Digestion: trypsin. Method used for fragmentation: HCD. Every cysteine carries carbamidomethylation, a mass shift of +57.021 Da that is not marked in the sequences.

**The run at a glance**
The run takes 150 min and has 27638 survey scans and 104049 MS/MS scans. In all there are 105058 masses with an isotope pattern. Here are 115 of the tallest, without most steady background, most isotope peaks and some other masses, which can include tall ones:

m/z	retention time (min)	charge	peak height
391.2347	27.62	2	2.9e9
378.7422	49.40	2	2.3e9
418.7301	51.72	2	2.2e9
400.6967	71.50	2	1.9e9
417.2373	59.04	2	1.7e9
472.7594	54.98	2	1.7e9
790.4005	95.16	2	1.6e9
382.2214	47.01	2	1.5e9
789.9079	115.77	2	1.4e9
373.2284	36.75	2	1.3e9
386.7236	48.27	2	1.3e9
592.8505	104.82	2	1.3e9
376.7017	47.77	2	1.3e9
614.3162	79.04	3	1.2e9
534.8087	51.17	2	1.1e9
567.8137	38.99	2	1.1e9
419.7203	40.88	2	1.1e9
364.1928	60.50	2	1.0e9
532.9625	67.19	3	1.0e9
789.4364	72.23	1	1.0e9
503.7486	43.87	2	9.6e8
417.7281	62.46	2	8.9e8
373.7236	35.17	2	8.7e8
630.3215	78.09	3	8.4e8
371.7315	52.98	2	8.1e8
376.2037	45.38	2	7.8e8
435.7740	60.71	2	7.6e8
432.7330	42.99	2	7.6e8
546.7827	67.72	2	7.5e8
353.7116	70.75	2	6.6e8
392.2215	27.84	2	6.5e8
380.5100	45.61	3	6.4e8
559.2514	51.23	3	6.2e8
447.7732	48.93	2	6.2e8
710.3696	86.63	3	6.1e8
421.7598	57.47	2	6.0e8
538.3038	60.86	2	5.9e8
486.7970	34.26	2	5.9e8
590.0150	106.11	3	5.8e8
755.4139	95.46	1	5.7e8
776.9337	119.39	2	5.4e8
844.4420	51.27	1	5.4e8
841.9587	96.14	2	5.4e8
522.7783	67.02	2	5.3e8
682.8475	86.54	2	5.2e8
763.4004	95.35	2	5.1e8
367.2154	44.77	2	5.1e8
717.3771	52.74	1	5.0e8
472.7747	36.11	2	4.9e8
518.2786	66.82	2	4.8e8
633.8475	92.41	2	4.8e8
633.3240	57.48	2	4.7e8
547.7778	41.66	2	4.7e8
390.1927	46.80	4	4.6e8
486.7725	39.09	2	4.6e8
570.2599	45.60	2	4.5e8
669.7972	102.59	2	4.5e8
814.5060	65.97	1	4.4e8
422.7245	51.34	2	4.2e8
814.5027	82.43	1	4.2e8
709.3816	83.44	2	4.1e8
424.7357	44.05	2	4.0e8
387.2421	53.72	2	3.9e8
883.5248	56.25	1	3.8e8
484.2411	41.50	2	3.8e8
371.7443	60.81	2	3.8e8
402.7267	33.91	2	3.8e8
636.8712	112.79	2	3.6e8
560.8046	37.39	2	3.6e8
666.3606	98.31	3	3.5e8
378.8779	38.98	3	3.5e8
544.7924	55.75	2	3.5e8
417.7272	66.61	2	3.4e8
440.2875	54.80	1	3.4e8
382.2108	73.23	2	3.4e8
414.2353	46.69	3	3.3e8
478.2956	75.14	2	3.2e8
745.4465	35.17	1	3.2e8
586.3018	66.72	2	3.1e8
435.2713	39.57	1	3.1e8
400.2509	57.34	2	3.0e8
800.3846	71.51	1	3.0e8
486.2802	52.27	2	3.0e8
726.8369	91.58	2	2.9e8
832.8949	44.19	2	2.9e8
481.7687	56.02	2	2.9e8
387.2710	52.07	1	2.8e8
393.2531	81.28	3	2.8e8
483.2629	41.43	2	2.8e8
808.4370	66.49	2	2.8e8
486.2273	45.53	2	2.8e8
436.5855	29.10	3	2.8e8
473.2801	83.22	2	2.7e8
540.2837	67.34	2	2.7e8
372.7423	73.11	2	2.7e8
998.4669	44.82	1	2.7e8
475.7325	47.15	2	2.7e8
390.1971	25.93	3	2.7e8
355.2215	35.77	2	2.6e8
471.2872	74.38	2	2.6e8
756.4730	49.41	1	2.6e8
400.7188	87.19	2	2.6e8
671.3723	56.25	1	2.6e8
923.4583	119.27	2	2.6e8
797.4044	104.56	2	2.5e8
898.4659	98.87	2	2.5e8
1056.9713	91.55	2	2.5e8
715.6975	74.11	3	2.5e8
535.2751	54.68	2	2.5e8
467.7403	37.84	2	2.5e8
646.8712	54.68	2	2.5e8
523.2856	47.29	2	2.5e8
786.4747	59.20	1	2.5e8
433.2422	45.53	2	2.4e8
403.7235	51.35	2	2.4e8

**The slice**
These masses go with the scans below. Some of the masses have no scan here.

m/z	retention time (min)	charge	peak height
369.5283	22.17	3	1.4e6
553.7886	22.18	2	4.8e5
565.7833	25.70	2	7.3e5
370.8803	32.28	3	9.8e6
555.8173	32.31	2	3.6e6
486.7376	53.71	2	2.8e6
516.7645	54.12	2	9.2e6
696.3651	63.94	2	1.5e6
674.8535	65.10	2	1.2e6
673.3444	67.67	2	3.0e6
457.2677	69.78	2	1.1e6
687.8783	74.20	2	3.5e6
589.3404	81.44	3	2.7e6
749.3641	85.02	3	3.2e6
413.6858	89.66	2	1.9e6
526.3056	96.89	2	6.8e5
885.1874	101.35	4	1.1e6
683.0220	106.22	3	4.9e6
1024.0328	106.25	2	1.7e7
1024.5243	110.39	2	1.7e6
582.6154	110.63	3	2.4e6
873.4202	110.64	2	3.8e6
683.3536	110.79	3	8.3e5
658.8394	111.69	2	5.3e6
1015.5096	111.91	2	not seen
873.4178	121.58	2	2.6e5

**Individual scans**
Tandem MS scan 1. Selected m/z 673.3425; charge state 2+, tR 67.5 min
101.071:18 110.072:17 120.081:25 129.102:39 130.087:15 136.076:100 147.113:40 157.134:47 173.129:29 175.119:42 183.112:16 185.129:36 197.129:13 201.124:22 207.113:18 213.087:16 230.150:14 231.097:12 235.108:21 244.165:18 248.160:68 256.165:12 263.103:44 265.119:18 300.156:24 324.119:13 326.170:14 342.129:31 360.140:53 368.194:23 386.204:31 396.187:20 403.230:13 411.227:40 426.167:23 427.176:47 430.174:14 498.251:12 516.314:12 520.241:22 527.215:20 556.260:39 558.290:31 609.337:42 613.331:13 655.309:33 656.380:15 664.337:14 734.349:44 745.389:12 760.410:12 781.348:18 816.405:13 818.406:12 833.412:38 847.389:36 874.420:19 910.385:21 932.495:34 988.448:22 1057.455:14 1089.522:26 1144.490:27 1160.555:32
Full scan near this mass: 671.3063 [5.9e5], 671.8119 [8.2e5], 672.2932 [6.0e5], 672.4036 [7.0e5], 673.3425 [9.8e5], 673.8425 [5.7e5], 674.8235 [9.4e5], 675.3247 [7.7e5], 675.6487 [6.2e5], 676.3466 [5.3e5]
Putative peptide: EGAGVVVGMGENVK
Conf.: 85%
Labelled peaks:
129.102	y1-H2O
130.087	y1-NH3
147.113	y1
396.187	b5-H2O
664.337	parent-H2O(2+)
734.349	y7
816.405	y8-NH3
833.412	y8
932.495	y9

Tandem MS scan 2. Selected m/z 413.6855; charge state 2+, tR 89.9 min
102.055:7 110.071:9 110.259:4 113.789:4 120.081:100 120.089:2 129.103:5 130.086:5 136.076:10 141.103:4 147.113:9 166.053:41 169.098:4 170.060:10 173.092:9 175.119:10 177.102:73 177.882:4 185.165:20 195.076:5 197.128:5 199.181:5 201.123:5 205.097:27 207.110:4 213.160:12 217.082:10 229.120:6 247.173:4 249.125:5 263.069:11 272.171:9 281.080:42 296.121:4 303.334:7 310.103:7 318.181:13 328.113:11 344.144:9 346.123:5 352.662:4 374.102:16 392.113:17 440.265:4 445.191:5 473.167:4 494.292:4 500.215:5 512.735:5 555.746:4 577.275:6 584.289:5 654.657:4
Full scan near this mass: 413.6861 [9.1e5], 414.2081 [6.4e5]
Putative peptide: GFIVEDM[+15.9949]
Conf.: 90%
Labelled peaks:
102.055	Imm-E
120.081	Imm-F
166.053	y1
177.102	a2
185.165	int. IV-CO
201.123	int. VE-CO
205.097	b2
213.160	int. IV
217.082	y2-CH4SO
229.120	int. VE
263.069	y2-H2O
281.080	y2
318.181	b3
344.144	int. VED
346.123	y3-CH4SO
392.113	y3-H2O
445.191	y4-CH4SO

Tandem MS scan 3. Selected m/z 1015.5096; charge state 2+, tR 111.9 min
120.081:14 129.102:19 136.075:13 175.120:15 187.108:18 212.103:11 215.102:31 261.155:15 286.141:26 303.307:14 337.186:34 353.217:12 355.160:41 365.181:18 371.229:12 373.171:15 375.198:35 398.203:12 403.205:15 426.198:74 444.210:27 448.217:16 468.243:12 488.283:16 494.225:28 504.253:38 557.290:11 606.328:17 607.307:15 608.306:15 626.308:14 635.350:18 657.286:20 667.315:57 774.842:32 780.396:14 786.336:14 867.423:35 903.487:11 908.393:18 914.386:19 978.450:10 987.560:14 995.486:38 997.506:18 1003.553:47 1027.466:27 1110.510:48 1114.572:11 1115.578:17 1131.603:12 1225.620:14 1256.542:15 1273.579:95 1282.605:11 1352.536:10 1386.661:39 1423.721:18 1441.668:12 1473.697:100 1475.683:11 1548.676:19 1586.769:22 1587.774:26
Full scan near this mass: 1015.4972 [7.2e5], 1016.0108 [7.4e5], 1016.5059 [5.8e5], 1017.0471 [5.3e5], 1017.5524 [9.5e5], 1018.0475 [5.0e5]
Putative peptide: LPN[-17.0265]GLEYEQPTGLFINNK
Conf.: 70%
Labelled peaks:
120.081	Imm-F
129.102	y1-H2O
136.075	Imm-Y
261.155	y2
337.186	a4
365.181	b4
375.198	y3
488.283	y4
607.307	b6
635.350	y5
1003.553	y9
1027.466	b9
1131.603	y10
1423.721	y12

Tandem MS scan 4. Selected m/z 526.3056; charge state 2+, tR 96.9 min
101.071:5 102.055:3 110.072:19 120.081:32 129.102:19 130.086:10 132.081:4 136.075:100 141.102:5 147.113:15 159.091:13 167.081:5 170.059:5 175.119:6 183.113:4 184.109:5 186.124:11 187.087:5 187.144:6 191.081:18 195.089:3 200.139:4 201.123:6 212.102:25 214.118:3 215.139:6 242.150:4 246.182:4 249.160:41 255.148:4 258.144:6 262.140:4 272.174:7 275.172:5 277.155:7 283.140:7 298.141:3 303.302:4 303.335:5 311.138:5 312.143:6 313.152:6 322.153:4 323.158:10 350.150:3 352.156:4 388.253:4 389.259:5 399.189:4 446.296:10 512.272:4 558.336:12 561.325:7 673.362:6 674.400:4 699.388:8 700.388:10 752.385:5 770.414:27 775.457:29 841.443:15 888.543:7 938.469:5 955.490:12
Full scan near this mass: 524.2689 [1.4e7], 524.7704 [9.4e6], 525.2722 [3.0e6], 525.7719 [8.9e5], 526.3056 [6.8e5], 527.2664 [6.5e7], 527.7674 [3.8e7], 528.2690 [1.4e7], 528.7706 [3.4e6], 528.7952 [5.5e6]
Putative peptide: YLTLDSLVK
Conf.: 99%
Labelled peaks:
129.102	y1-H2O
130.086	y1-NH3
136.075	Imm-Y
147.113	y1
215.139	y4-NH3(2+)
246.182	y2
249.160	a2
277.155	b2
446.296	y4
561.325	y5
775.457	y7
888.543	y8

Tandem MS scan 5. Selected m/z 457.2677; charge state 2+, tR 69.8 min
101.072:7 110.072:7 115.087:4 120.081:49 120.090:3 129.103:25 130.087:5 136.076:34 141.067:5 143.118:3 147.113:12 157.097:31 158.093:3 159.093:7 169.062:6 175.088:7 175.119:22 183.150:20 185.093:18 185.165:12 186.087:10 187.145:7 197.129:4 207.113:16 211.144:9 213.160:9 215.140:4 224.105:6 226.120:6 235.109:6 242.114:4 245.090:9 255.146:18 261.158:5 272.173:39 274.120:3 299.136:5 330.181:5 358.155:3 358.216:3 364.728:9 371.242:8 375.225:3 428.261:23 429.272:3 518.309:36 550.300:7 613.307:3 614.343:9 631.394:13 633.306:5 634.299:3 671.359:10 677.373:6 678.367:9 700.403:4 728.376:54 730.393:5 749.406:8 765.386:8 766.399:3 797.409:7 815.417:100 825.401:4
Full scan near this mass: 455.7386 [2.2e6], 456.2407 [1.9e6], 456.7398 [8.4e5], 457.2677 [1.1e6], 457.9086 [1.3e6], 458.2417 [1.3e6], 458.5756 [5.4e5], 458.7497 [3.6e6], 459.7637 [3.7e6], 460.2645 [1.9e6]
Putative peptide: ANPLFVPR
Conf.: 99%
Labelled peaks:
120.081	Imm-F
158.093	a2
169.062	b2-NH3
175.119	y1
186.087	b2
255.146	a3
272.173	y2
358.216	int. PLF
364.728	y6(2+)
371.242	y3
518.309	y4
631.394	y5

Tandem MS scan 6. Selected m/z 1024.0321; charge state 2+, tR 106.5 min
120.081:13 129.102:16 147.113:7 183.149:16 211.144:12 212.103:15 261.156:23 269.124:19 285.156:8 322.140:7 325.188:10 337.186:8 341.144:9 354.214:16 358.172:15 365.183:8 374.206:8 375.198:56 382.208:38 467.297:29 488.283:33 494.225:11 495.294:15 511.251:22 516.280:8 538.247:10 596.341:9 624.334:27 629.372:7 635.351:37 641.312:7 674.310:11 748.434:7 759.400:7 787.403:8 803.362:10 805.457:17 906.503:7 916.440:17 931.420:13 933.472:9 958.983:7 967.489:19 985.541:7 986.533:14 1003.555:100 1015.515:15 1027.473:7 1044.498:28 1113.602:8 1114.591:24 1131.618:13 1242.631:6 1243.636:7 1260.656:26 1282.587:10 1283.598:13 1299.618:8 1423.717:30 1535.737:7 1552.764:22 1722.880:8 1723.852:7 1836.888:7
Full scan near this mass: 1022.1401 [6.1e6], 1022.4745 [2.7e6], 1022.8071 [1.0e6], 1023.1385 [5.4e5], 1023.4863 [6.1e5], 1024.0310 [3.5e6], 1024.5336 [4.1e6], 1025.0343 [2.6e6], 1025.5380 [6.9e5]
Putative peptide: LPNGLEYEQPTGLFINNK
Conf.: 99%
Labelled peaks:
120.081	Imm-F
129.102	y1-H2O
147.113	y1
183.149	a2
211.144	b2
212.103	int. PN
261.156	y2
269.124	int. PNG
285.156	int. NGL
325.188	b3
354.214	a4
358.172	y3-NH3
365.183	b4-NH3
375.198	y3
382.208	b4
467.297	a5
488.283	y4
495.294	b5
511.251	int. PNGLE
516.280	int. PTGLF
596.341	a6
624.334	b6
635.351	y5
674.310	int. PNGLEY
748.434	y6
759.400	a7
787.403	b7
805.457	y7
906.503	y8
916.440	b8
967.489	y17(2+)
985.541	y9-H2O
986.533	y9-NH3
1003.555	y9
1015.515	parent-NH3(2+)
1027.473	b9-NH3
1044.498	b9
1113.602	y10-H2O
1114.591	y10-NH3
1131.618	y10
1243.636	y11-NH3
1260.656	y11
1282.587	b12-NH3
1283.598	b12-NH3 iso1
1299.618	b12
1423.717	y12
1535.737	y13-NH3
1552.764	y13
1722.880	y15

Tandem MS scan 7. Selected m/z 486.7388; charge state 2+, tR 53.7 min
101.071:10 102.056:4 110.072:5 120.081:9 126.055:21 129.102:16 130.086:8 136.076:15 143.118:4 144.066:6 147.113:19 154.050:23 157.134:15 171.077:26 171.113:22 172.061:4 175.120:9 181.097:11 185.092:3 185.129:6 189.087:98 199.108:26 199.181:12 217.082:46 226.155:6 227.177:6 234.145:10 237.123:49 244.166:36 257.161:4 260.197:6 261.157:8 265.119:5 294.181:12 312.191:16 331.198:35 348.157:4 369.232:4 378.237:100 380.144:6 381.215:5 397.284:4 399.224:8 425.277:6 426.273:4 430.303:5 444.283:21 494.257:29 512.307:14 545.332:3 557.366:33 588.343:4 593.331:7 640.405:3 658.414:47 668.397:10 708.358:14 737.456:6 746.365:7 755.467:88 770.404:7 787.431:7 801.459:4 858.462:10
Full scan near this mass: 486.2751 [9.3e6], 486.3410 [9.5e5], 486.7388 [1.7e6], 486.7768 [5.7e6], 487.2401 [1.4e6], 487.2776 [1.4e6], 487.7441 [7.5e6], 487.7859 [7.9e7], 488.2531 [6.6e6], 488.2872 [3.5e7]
Putative peptide: TYDVPYSK
Conf.: 99%
Labelled peaks:
129.102	y1-H2O
130.086	y1-NH3
136.076	Imm-Y
147.113	y1
234.145	y2
237.123	a2
265.119	b2
380.144	b3
593.331	y5
708.358	y6

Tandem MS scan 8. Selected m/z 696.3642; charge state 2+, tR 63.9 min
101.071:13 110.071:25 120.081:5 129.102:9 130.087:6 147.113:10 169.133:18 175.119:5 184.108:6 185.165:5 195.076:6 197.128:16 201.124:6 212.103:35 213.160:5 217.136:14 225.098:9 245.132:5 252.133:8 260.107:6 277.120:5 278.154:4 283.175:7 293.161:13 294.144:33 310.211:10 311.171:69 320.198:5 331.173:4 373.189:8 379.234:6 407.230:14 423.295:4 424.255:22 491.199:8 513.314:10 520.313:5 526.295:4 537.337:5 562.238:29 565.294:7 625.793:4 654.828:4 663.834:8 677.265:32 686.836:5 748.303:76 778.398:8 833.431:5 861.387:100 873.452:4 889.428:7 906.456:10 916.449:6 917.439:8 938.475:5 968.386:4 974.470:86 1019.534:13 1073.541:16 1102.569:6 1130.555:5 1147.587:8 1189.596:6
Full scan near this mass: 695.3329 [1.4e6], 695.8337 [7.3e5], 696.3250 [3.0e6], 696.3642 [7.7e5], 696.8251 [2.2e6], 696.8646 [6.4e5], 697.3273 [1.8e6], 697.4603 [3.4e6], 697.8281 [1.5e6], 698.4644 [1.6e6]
Putative peptide: IMQLQNSESTLK
Conf.: 90%
Labelled peaks:
101.071	Imm-Q
129.102	y1-H2O
130.087	y1-NH3
147.113	y1
217.136	a2
245.132	b2
373.189	b3
565.294	y10-H2O(2+)
778.398	y7
889.428	y8-NH3
906.456	y8
1019.534	y9
1130.555	y10-NH3
1147.587	y10

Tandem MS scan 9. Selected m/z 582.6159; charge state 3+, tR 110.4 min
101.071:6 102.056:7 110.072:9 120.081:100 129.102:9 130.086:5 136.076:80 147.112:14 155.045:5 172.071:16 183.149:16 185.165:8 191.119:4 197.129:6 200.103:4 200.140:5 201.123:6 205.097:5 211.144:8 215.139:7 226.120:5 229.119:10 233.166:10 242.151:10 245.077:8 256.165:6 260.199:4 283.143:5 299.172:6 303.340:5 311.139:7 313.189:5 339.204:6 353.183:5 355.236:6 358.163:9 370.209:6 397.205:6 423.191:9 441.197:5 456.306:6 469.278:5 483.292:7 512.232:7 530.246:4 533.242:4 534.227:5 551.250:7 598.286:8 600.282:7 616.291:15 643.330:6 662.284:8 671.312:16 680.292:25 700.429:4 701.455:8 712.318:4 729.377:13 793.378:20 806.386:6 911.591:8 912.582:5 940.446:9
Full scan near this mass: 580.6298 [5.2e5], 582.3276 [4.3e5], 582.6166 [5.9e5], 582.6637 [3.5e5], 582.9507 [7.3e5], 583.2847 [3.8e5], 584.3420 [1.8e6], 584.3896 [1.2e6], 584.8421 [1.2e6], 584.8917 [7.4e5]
Putative peptide: LDELTAYFIEQM[+15.9949]EK
Conf.: 99%
Labelled peaks:
101.071	Imm-Q
102.056	Imm-E
120.081	Imm-F
129.102	y1-H2O
130.086	y1-NH3
136.076	Imm-Y
147.112	y1
197.129	int. LT-H2O
201.123	a2
215.139	int. LT
229.119	b2
245.077	int. DE
283.143	int. YF-CO
311.139	int. YF
358.163	b3
423.191	y3
533.242	y4-H2O
534.227	y4-NH3
551.250	y4
616.291	y5-CH4SO
643.330	b6
662.284	y5-H2O
680.292	y5
729.377	y6-CH4SO
793.378	y6
806.386	b7
940.446	y7

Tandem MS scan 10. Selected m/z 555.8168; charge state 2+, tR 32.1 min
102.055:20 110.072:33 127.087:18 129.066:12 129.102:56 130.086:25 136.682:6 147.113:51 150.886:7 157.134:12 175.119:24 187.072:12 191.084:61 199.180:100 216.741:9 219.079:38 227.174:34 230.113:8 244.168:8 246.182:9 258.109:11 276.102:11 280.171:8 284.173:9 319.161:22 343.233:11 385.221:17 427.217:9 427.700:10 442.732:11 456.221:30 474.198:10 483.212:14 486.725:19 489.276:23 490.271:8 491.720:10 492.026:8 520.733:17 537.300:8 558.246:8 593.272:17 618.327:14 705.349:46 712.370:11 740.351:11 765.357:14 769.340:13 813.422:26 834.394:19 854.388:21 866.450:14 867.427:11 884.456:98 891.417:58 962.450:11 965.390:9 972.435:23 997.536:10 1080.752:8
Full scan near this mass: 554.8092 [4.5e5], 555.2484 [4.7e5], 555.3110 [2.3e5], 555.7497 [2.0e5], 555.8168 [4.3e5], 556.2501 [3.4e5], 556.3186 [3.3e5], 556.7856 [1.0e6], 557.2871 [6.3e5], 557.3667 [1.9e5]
Putative peptide: LIATNNVTHK
Conf.: 99%
Labelled peaks:
110.072	Imm-H
129.102	y1-H2O
130.086	y1-NH3
147.113	y1
199.180	a2
227.174	b2
284.173	y2
385.221	y3
442.732	y8(2+)
490.271	y9-H2O(2+)
712.370	y6
813.422	y7
866.450	y8-H2O
867.427	y8-NH3
884.456	y8
997.536	y9

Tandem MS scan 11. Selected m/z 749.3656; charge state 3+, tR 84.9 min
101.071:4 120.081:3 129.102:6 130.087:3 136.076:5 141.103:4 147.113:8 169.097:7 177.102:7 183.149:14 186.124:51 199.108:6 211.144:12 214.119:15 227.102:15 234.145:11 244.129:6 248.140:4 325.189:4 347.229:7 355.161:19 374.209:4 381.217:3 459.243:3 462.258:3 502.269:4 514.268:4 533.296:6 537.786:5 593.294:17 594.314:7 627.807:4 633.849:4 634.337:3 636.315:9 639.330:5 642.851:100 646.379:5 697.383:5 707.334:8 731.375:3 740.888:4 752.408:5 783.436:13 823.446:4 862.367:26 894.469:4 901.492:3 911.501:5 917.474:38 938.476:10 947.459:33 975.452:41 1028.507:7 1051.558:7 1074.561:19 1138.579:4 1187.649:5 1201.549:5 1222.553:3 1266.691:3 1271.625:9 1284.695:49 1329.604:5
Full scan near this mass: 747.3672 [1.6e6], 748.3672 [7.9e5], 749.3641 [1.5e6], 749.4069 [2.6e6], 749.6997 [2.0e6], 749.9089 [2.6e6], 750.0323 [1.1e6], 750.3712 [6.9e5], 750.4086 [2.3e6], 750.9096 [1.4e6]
Putative peptide: REFEEGGGLPEQPLNPDFSK
Conf.: 90%
Labelled peaks:
101.071	Imm-Q
120.081	Imm-F
129.102	y1-H2O
130.087	y1-NH3
147.113	y1
234.145	y2
325.189	int. PLN
355.161	int. PEQ
381.217	y3
459.243	y8(2+)
514.268	y9-H2O(2+)
593.294	y5
627.807	y11-NH3(2+)
636.315	y11(2+)
707.334	y6
862.367	b8
917.474	y8
947.459	a9
975.452	b9
1028.507	y9-NH3
1201.549	b11
1271.625	y11
1329.604	b12

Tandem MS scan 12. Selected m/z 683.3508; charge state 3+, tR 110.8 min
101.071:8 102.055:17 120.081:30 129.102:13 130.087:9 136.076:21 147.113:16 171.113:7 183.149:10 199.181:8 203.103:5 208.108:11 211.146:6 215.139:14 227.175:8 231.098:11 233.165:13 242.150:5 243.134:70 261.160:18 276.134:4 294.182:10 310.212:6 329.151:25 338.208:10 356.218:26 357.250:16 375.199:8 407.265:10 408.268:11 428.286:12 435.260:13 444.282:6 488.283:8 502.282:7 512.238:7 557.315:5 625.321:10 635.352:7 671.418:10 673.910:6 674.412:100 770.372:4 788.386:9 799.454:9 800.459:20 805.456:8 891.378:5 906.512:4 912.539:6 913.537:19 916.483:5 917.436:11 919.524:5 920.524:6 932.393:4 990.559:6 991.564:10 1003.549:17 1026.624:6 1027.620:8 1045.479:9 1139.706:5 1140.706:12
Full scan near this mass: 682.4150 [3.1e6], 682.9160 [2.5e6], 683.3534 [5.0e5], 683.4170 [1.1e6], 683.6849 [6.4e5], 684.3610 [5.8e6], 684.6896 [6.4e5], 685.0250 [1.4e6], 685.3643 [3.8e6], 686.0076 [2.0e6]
Relative to scan 6, this peptide measures about 0.98 Da heavier. The peaks in common include scan 6's y1, y2, y3, y4, y5, y7, y8 and y9. Moved by the same mass: scan 6's b6 to 625.321, b7 to 788.386, b8 to 917.436, b9 to 1045.479.
Putative peptide: LPN[+0.9840]GLEYEQPTGLFINNK
Conf.: 90%
Labelled peaks:
101.071	Imm-Q
102.055	Imm-E
120.081	Imm-F
129.102	y1-H2O
130.087	y1-NH3
136.076	Imm-Y
147.113	y1
183.149	a2
211.146	b2
261.160	y2
375.199	y3
488.283	y4
502.282	y9(2+)
512.238	int. PN[+0.9840]GLE
557.315	y10-H2O(2+)
625.321	b6
635.352	y5
770.372	b7-H2O
788.386	b7
805.456	y7
906.512	y8
917.436	b8
1003.549	y9
1045.479	b9

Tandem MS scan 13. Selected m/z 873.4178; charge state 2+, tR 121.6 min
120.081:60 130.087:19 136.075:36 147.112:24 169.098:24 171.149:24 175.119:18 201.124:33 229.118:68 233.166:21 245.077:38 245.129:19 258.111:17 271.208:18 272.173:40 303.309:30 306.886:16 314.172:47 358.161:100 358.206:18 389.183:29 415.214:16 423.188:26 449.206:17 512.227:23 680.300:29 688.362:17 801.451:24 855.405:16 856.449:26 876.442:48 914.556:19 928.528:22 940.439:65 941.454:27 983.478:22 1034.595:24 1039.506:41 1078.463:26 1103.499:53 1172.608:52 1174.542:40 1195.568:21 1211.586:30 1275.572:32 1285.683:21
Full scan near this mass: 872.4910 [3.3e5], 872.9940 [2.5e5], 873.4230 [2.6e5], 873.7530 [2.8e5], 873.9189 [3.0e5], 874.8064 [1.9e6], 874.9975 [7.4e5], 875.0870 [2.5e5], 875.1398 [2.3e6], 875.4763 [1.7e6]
Same neutral mass as scan 9, in a different charge state, but 11 min later. The peaks in common include scan 9's b2, b3, y1, y3, y5 and y7.
Putative peptide: LDELTAYFIEQM[+15.9949]EK
Conf.: 99%
Labelled peaks:
120.081	Imm-F
130.087	y1-NH3
136.075	Imm-Y
147.112	y1
201.124	a2
229.118	b2
245.077	int. DE
358.161	b3
415.214	int. ELTA
423.188	y3
680.300	y5
876.442	y7-CH4SO
940.439	y7
1039.506	y8-CH4SO
1103.499	y8
1174.542	y9
1195.568	b10
1211.586	y10-CH4SO
1275.572	y10

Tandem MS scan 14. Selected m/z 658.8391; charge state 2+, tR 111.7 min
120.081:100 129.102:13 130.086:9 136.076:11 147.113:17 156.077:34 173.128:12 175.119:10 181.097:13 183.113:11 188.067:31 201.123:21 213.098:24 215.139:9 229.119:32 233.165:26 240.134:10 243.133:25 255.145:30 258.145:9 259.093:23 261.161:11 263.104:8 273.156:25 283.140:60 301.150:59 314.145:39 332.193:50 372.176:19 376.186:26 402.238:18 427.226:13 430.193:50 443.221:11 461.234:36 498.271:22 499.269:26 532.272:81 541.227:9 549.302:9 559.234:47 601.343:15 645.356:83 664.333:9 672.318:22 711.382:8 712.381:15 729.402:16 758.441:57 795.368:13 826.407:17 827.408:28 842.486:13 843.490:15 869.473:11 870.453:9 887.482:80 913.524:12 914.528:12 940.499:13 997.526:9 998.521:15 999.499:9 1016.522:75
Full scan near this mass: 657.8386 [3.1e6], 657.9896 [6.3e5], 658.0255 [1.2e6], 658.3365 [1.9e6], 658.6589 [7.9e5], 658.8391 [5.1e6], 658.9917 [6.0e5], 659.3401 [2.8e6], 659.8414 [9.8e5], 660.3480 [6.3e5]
Putative peptide: EATQELIEDLR
Conf.: 99%
Labelled peaks:
175.119	y1
283.140	int. ATQ-H2O
301.150	int. ATQ
430.193	b4
499.269	y8-H2O(2+)
532.272	y4
541.227	b5-H2O
559.234	b5
645.356	y5
672.318	b6
758.441	y6
869.473	y7-H2O
870.453	y7-NH3
887.482	y7
997.526	y8-H2O
998.521	y8-NH3
Looks chimeric with: IFGGSQIENLALQNIQAR (3+, m/z 658.03): b2 261.161, y5 601.343, y6 729.402, y7 842.486, y8 913.524

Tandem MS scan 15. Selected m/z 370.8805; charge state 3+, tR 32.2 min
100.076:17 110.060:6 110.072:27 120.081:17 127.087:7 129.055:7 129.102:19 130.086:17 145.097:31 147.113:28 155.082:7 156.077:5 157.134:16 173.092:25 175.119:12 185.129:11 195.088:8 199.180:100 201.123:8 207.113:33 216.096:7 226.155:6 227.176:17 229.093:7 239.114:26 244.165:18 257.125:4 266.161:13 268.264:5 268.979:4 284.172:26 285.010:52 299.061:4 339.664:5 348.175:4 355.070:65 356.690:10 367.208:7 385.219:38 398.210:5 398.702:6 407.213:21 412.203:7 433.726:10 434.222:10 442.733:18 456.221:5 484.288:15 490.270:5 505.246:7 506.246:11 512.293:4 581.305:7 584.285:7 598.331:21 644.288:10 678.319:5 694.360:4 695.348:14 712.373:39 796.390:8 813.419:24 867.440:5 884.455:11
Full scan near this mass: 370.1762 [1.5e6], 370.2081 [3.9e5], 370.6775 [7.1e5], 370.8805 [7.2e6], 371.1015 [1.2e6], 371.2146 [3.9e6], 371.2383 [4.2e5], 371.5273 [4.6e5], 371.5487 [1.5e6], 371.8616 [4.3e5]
The same neutral mass as scan 10, at another charge and at about the same time. Recurring here: that scan's b2, y1, y2, y3, y6, y7, y8 and y8(2+).
Putative peptide: LIATNNVTHK
Conf.: 99%
Labelled peaks:
110.072	Imm-H
129.102	y1-H2O
130.086	y1-NH3
145.097	int. AT-CO
147.113	y1
155.082	int. AT-H2O
157.134	int. IA-CO
173.092	int. AT
185.129	int. IA
199.180	a2
201.123	int. VT
216.096	int. TN
227.176	b2
229.093	int. NN
239.114	int. TH
266.161	y2-H2O
284.172	y2
348.175	y6-NH3(2+)
356.690	y6(2+)
367.208	y3-H2O
385.219	y3
398.210	y7-H2O(2+)
398.702	y7-NH3(2+)
407.213	y7(2+)
433.726	y8-H2O(2+)
434.222	y8-NH3(2+)
442.733	y8(2+)
484.288	y4
490.270	y9-H2O(2+)
581.305	y5-NH3
598.331	y5
694.360	y6-H2O
695.348	y6-NH3
712.373	y6
796.390	y7-NH3
813.419	y7
884.455	y8

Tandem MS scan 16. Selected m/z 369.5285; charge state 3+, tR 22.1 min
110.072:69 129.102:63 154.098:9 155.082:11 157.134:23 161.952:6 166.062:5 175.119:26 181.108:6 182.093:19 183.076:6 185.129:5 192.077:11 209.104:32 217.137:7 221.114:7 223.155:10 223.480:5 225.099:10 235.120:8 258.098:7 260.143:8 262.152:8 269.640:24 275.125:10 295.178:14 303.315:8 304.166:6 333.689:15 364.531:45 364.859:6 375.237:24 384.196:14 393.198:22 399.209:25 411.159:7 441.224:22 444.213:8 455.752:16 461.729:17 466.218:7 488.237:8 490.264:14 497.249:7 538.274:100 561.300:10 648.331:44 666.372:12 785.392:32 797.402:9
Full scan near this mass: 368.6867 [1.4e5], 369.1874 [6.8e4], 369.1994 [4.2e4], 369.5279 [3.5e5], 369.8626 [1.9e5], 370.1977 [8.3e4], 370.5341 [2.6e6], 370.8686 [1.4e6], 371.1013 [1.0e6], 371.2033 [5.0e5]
Putative peptide: LAHHSADLSR
Conf.: 99%
Labelled peaks:
110.072	Imm-H
157.134	a2
175.119	y1
185.129	b2
262.152	y2
375.237	y3
384.196	y7-H2O(2+)
393.198	y7(2+)
461.729	y8(2+)
488.237	y9-H2O(2+)
490.264	y4
497.249	y9(2+)
561.300	y5
648.331	y6
785.392	y7

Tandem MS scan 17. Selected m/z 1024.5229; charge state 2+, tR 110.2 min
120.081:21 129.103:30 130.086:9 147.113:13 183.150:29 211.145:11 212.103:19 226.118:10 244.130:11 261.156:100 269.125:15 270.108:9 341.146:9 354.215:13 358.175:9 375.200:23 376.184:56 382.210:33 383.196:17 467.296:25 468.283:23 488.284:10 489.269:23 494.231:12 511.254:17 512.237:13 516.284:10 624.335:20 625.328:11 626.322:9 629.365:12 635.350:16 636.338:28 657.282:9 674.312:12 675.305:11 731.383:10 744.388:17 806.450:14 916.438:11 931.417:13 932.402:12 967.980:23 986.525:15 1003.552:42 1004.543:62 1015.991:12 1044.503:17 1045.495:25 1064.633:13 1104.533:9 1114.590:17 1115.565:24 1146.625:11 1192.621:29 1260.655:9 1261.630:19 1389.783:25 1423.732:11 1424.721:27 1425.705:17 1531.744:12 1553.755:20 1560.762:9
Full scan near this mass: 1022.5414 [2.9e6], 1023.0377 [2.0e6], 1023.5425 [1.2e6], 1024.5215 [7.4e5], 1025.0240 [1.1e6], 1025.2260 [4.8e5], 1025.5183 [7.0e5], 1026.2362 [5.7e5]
Same neutral mass as scan 12, at another charge. A modification may sit on another residue here, which would move the fragments between the two sites. Shared peaks include scan 12's b2, y1 and y2.
Putative peptide: LPNGLEYEQPTGLFIN[+0.9840]NK
Conf.: 95%
Labelled peaks:
120.081	Imm-F
129.103	y1-H2O
130.086	y1-NH3
147.113	y1
183.150	a2
211.145	b2
212.103	int. PN
226.118	int. QP
244.130	y2-NH3
261.156	y2
269.125	int. PNG
354.215	a4
358.175	y3-H2O
376.184	y3
382.210	b4
489.269	y4
511.254	int. PNGLE
516.284	int. PTGLF
624.335	b6
629.365	int. PTGLFI
636.338	y5
674.312	int. PNGLEY
806.450	y7
916.438	b8
967.980	y17(2+)
986.525	y9-H2O
1004.543	y9
1044.503	b9
1114.590	y10-H2O
1115.565	y10-NH3
1424.721	y12
1553.755	y13

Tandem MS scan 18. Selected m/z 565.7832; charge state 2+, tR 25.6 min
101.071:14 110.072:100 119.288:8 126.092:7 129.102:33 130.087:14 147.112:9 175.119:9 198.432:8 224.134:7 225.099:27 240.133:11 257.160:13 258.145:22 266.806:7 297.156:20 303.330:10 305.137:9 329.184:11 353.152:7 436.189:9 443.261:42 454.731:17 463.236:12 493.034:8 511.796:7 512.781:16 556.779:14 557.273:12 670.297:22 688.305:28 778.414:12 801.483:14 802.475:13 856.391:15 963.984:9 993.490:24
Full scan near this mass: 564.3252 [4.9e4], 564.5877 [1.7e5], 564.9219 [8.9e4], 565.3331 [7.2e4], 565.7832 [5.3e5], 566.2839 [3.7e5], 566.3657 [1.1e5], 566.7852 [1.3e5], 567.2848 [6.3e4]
Putative peptide: HSQTSFPAQK
Conf.: 99%
Labelled peaks:
101.071	Imm-Q
110.072	Imm-H
129.102	y1-H2O
130.087	y1-NH3
147.112	y1
225.099	b2
257.160	y2-H2O
258.145	y2-NH3
297.156	int. PAQ
329.184	y3-NH3
353.152	b3
436.189	b4-H2O
443.261	y4
556.779	parent-H2O(2+)
557.273	parent-NH3(2+)
670.297	b6-H2O
688.305	b6
778.414	y7
856.391	b8
993.490	y9

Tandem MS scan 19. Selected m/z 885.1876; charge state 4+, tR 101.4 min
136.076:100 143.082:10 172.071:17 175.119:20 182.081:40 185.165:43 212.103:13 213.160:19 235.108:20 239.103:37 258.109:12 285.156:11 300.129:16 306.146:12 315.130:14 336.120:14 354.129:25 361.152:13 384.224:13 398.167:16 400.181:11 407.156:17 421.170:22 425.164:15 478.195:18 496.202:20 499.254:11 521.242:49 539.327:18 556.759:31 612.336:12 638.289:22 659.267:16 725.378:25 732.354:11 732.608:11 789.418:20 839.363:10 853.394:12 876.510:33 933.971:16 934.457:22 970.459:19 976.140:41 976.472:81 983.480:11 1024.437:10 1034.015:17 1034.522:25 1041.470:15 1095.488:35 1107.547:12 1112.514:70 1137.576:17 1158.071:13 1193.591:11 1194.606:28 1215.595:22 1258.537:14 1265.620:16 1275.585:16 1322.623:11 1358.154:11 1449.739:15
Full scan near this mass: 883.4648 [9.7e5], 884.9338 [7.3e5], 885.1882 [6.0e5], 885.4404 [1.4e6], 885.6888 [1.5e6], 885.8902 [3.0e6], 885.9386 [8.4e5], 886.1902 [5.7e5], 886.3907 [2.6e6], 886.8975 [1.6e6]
Putative peptide: LVGNLDPNADVDTFTVCEKPGQGIHAVSELADR
Conf.: 90%
Labelled peaks:
175.119	y1
185.165	a2
213.160	b2
285.156	int. GNL
361.152	int. TVC
384.224	b4
398.167	int. DPNA
400.181	int. GNLD
499.254	y9(2+)
612.336	b6
725.378	y14(2+)
789.418	y7
933.971	y17(2+)
976.140	y27(3+)
976.472	y27(3+) iso1
983.480	y18(2+)
1034.015	y19(2+)
1034.522	y19(2+) iso1
1107.547	y20(2+)
1158.071	y21(2+)
1215.595	y22(2+)
1322.623	y24(2+)
1358.154	y25(2+)
1449.739	y14

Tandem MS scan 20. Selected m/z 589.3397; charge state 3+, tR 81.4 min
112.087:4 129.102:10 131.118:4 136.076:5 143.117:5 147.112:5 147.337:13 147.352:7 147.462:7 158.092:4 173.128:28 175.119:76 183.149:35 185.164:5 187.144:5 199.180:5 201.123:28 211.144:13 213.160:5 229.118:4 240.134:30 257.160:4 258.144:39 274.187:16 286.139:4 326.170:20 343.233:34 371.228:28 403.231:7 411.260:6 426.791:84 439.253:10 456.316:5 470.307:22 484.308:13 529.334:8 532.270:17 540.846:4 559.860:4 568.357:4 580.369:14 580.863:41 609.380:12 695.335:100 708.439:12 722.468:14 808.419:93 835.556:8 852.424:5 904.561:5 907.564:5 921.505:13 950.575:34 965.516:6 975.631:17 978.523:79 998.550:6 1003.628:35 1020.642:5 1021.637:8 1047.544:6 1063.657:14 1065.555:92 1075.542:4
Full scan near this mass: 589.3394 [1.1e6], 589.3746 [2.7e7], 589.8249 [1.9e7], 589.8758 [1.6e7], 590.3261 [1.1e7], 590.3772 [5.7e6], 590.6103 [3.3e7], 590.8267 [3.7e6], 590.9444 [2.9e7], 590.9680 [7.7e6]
Putative peptide: unassigned

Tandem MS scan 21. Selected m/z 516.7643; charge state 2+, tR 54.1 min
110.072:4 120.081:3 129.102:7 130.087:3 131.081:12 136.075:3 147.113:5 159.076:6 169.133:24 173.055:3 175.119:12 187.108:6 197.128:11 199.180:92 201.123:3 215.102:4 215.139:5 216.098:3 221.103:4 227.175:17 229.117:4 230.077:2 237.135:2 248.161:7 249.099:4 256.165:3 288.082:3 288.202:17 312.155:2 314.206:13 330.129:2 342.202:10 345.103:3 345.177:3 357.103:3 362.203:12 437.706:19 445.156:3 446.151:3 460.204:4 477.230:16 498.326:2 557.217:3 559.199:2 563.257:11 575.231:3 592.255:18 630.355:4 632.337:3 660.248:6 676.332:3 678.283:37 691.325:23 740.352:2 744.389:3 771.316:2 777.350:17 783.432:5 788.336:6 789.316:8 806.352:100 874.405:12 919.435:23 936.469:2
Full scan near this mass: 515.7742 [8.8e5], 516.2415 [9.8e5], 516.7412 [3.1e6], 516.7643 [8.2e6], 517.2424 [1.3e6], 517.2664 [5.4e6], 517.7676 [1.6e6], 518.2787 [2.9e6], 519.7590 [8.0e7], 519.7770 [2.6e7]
Putative peptide: LLDVDDNTK
Conf.: 99%
Labelled peaks:
129.102	y1-H2O
130.087	y1-NH3
147.113	y1
187.108	int. DV-CO
199.180	a2
201.123	int. LD-CO
215.102	int. DV
216.098	int. NT
227.175	b2
229.117	int. LD
230.077	int. DN
248.161	y2
314.206	a3
330.129	int. DVD
342.202	b3
345.103	int. DDN
345.177	y3-NH3
362.203	y3
445.156	int. DVDD
446.151	int. DDNT
460.204	y4-NH3
477.230	y4
575.231	y5-NH3
592.255	y5
691.325	y6
788.336	y7-H2O
806.352	y7
919.435	y8

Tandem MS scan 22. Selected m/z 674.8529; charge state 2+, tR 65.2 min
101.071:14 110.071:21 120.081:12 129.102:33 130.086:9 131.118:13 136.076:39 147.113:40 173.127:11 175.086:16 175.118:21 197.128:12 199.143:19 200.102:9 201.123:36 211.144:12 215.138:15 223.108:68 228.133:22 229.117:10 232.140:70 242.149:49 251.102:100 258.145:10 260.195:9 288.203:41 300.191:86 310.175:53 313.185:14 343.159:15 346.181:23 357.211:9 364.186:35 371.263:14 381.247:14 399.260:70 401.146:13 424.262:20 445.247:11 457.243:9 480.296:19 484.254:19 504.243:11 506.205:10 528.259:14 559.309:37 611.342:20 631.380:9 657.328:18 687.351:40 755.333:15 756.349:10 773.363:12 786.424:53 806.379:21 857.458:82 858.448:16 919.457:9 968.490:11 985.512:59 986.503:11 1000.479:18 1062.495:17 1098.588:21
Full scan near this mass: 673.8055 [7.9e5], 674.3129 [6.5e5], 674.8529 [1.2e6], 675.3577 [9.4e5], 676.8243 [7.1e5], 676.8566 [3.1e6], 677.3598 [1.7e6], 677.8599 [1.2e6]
Putative peptide: SYIQAVQNVGNR
Conf.: 99%
Labelled peaks:
101.071	Imm-Q
136.076	Imm-Y
175.118	y1
223.108	a2
251.102	b2
313.185	int. IQA
346.181	y3
364.186	b3
445.247	y4
687.351	y6
786.424	y7
857.458	y8
968.490	y9-NH3
985.512	y9
986.503	b9-NH3
1098.588	y10

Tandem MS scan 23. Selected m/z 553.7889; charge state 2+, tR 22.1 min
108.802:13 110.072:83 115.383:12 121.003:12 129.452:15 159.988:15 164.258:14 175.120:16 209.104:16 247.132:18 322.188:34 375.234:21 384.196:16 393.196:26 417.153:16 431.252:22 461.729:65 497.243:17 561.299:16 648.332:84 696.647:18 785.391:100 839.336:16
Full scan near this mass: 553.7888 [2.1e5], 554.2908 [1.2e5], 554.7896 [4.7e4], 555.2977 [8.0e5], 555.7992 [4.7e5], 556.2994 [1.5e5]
Same neutral mass as scan 16, at another charge and at about the same time. Recurring here: that scan's y1, y3, y5, y6, y7, y7(2+), y8(2+) and y9(2+).
Putative peptide: LAHHSADLSR
Conf.: 99%
Labelled peaks:
110.072	Imm-H
175.120	y1
209.104	int. AH
322.188	b3
375.234	y3
384.196	y7-H2O(2+)
393.196	y7(2+)
461.729	y8(2+)
497.243	y9(2+)
561.299	y5
648.332	y6
785.391	y7

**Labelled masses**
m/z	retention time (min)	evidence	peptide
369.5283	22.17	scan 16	LAHHSADLSR
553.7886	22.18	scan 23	LAHHSADLSR
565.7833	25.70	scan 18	HSQTSFPAQK
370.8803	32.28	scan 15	LIATNNVTHK
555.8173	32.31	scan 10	LIATNNVTHK
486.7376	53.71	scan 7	TYDVPYSK
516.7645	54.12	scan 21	LLDVDDNTK
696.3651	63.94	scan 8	IMQLQNSESTLK
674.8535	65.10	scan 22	SYIQAVQNVGNR
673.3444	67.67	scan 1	EGAGVVVGMGENVK
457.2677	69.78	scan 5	ANPLFVPR
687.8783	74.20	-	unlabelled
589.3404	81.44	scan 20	unlabelled
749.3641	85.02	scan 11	REFEEGGGLPEQPLNPDFSK
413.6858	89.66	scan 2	GFIVEDM[+15.9949]
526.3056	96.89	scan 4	YLTLDSLVK
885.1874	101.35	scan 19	LVGNLDPNADVDTFTVCEKPGQGIHAVSELADR
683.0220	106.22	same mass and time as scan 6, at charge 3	LPNGLEYEQPTGLFINNK
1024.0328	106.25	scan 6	LPNGLEYEQPTGLFINNK
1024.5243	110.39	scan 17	LPNGLEYEQPTGLFIN[+0.9840]NK
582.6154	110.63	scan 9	LDELTAYFIEQM[+15.9949]EK
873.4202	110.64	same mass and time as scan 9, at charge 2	LDELTAYFIEQM[+15.9949]EK
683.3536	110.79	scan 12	LPN[+0.9840]GLEYEQPTGLFINNK
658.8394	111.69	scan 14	EATQELIEDLR
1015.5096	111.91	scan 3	LPN[-17.0265]GLEYEQPTGLFINNK (uncertain)
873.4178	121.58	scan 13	LDELTAYFIEQM[+15.9949]EK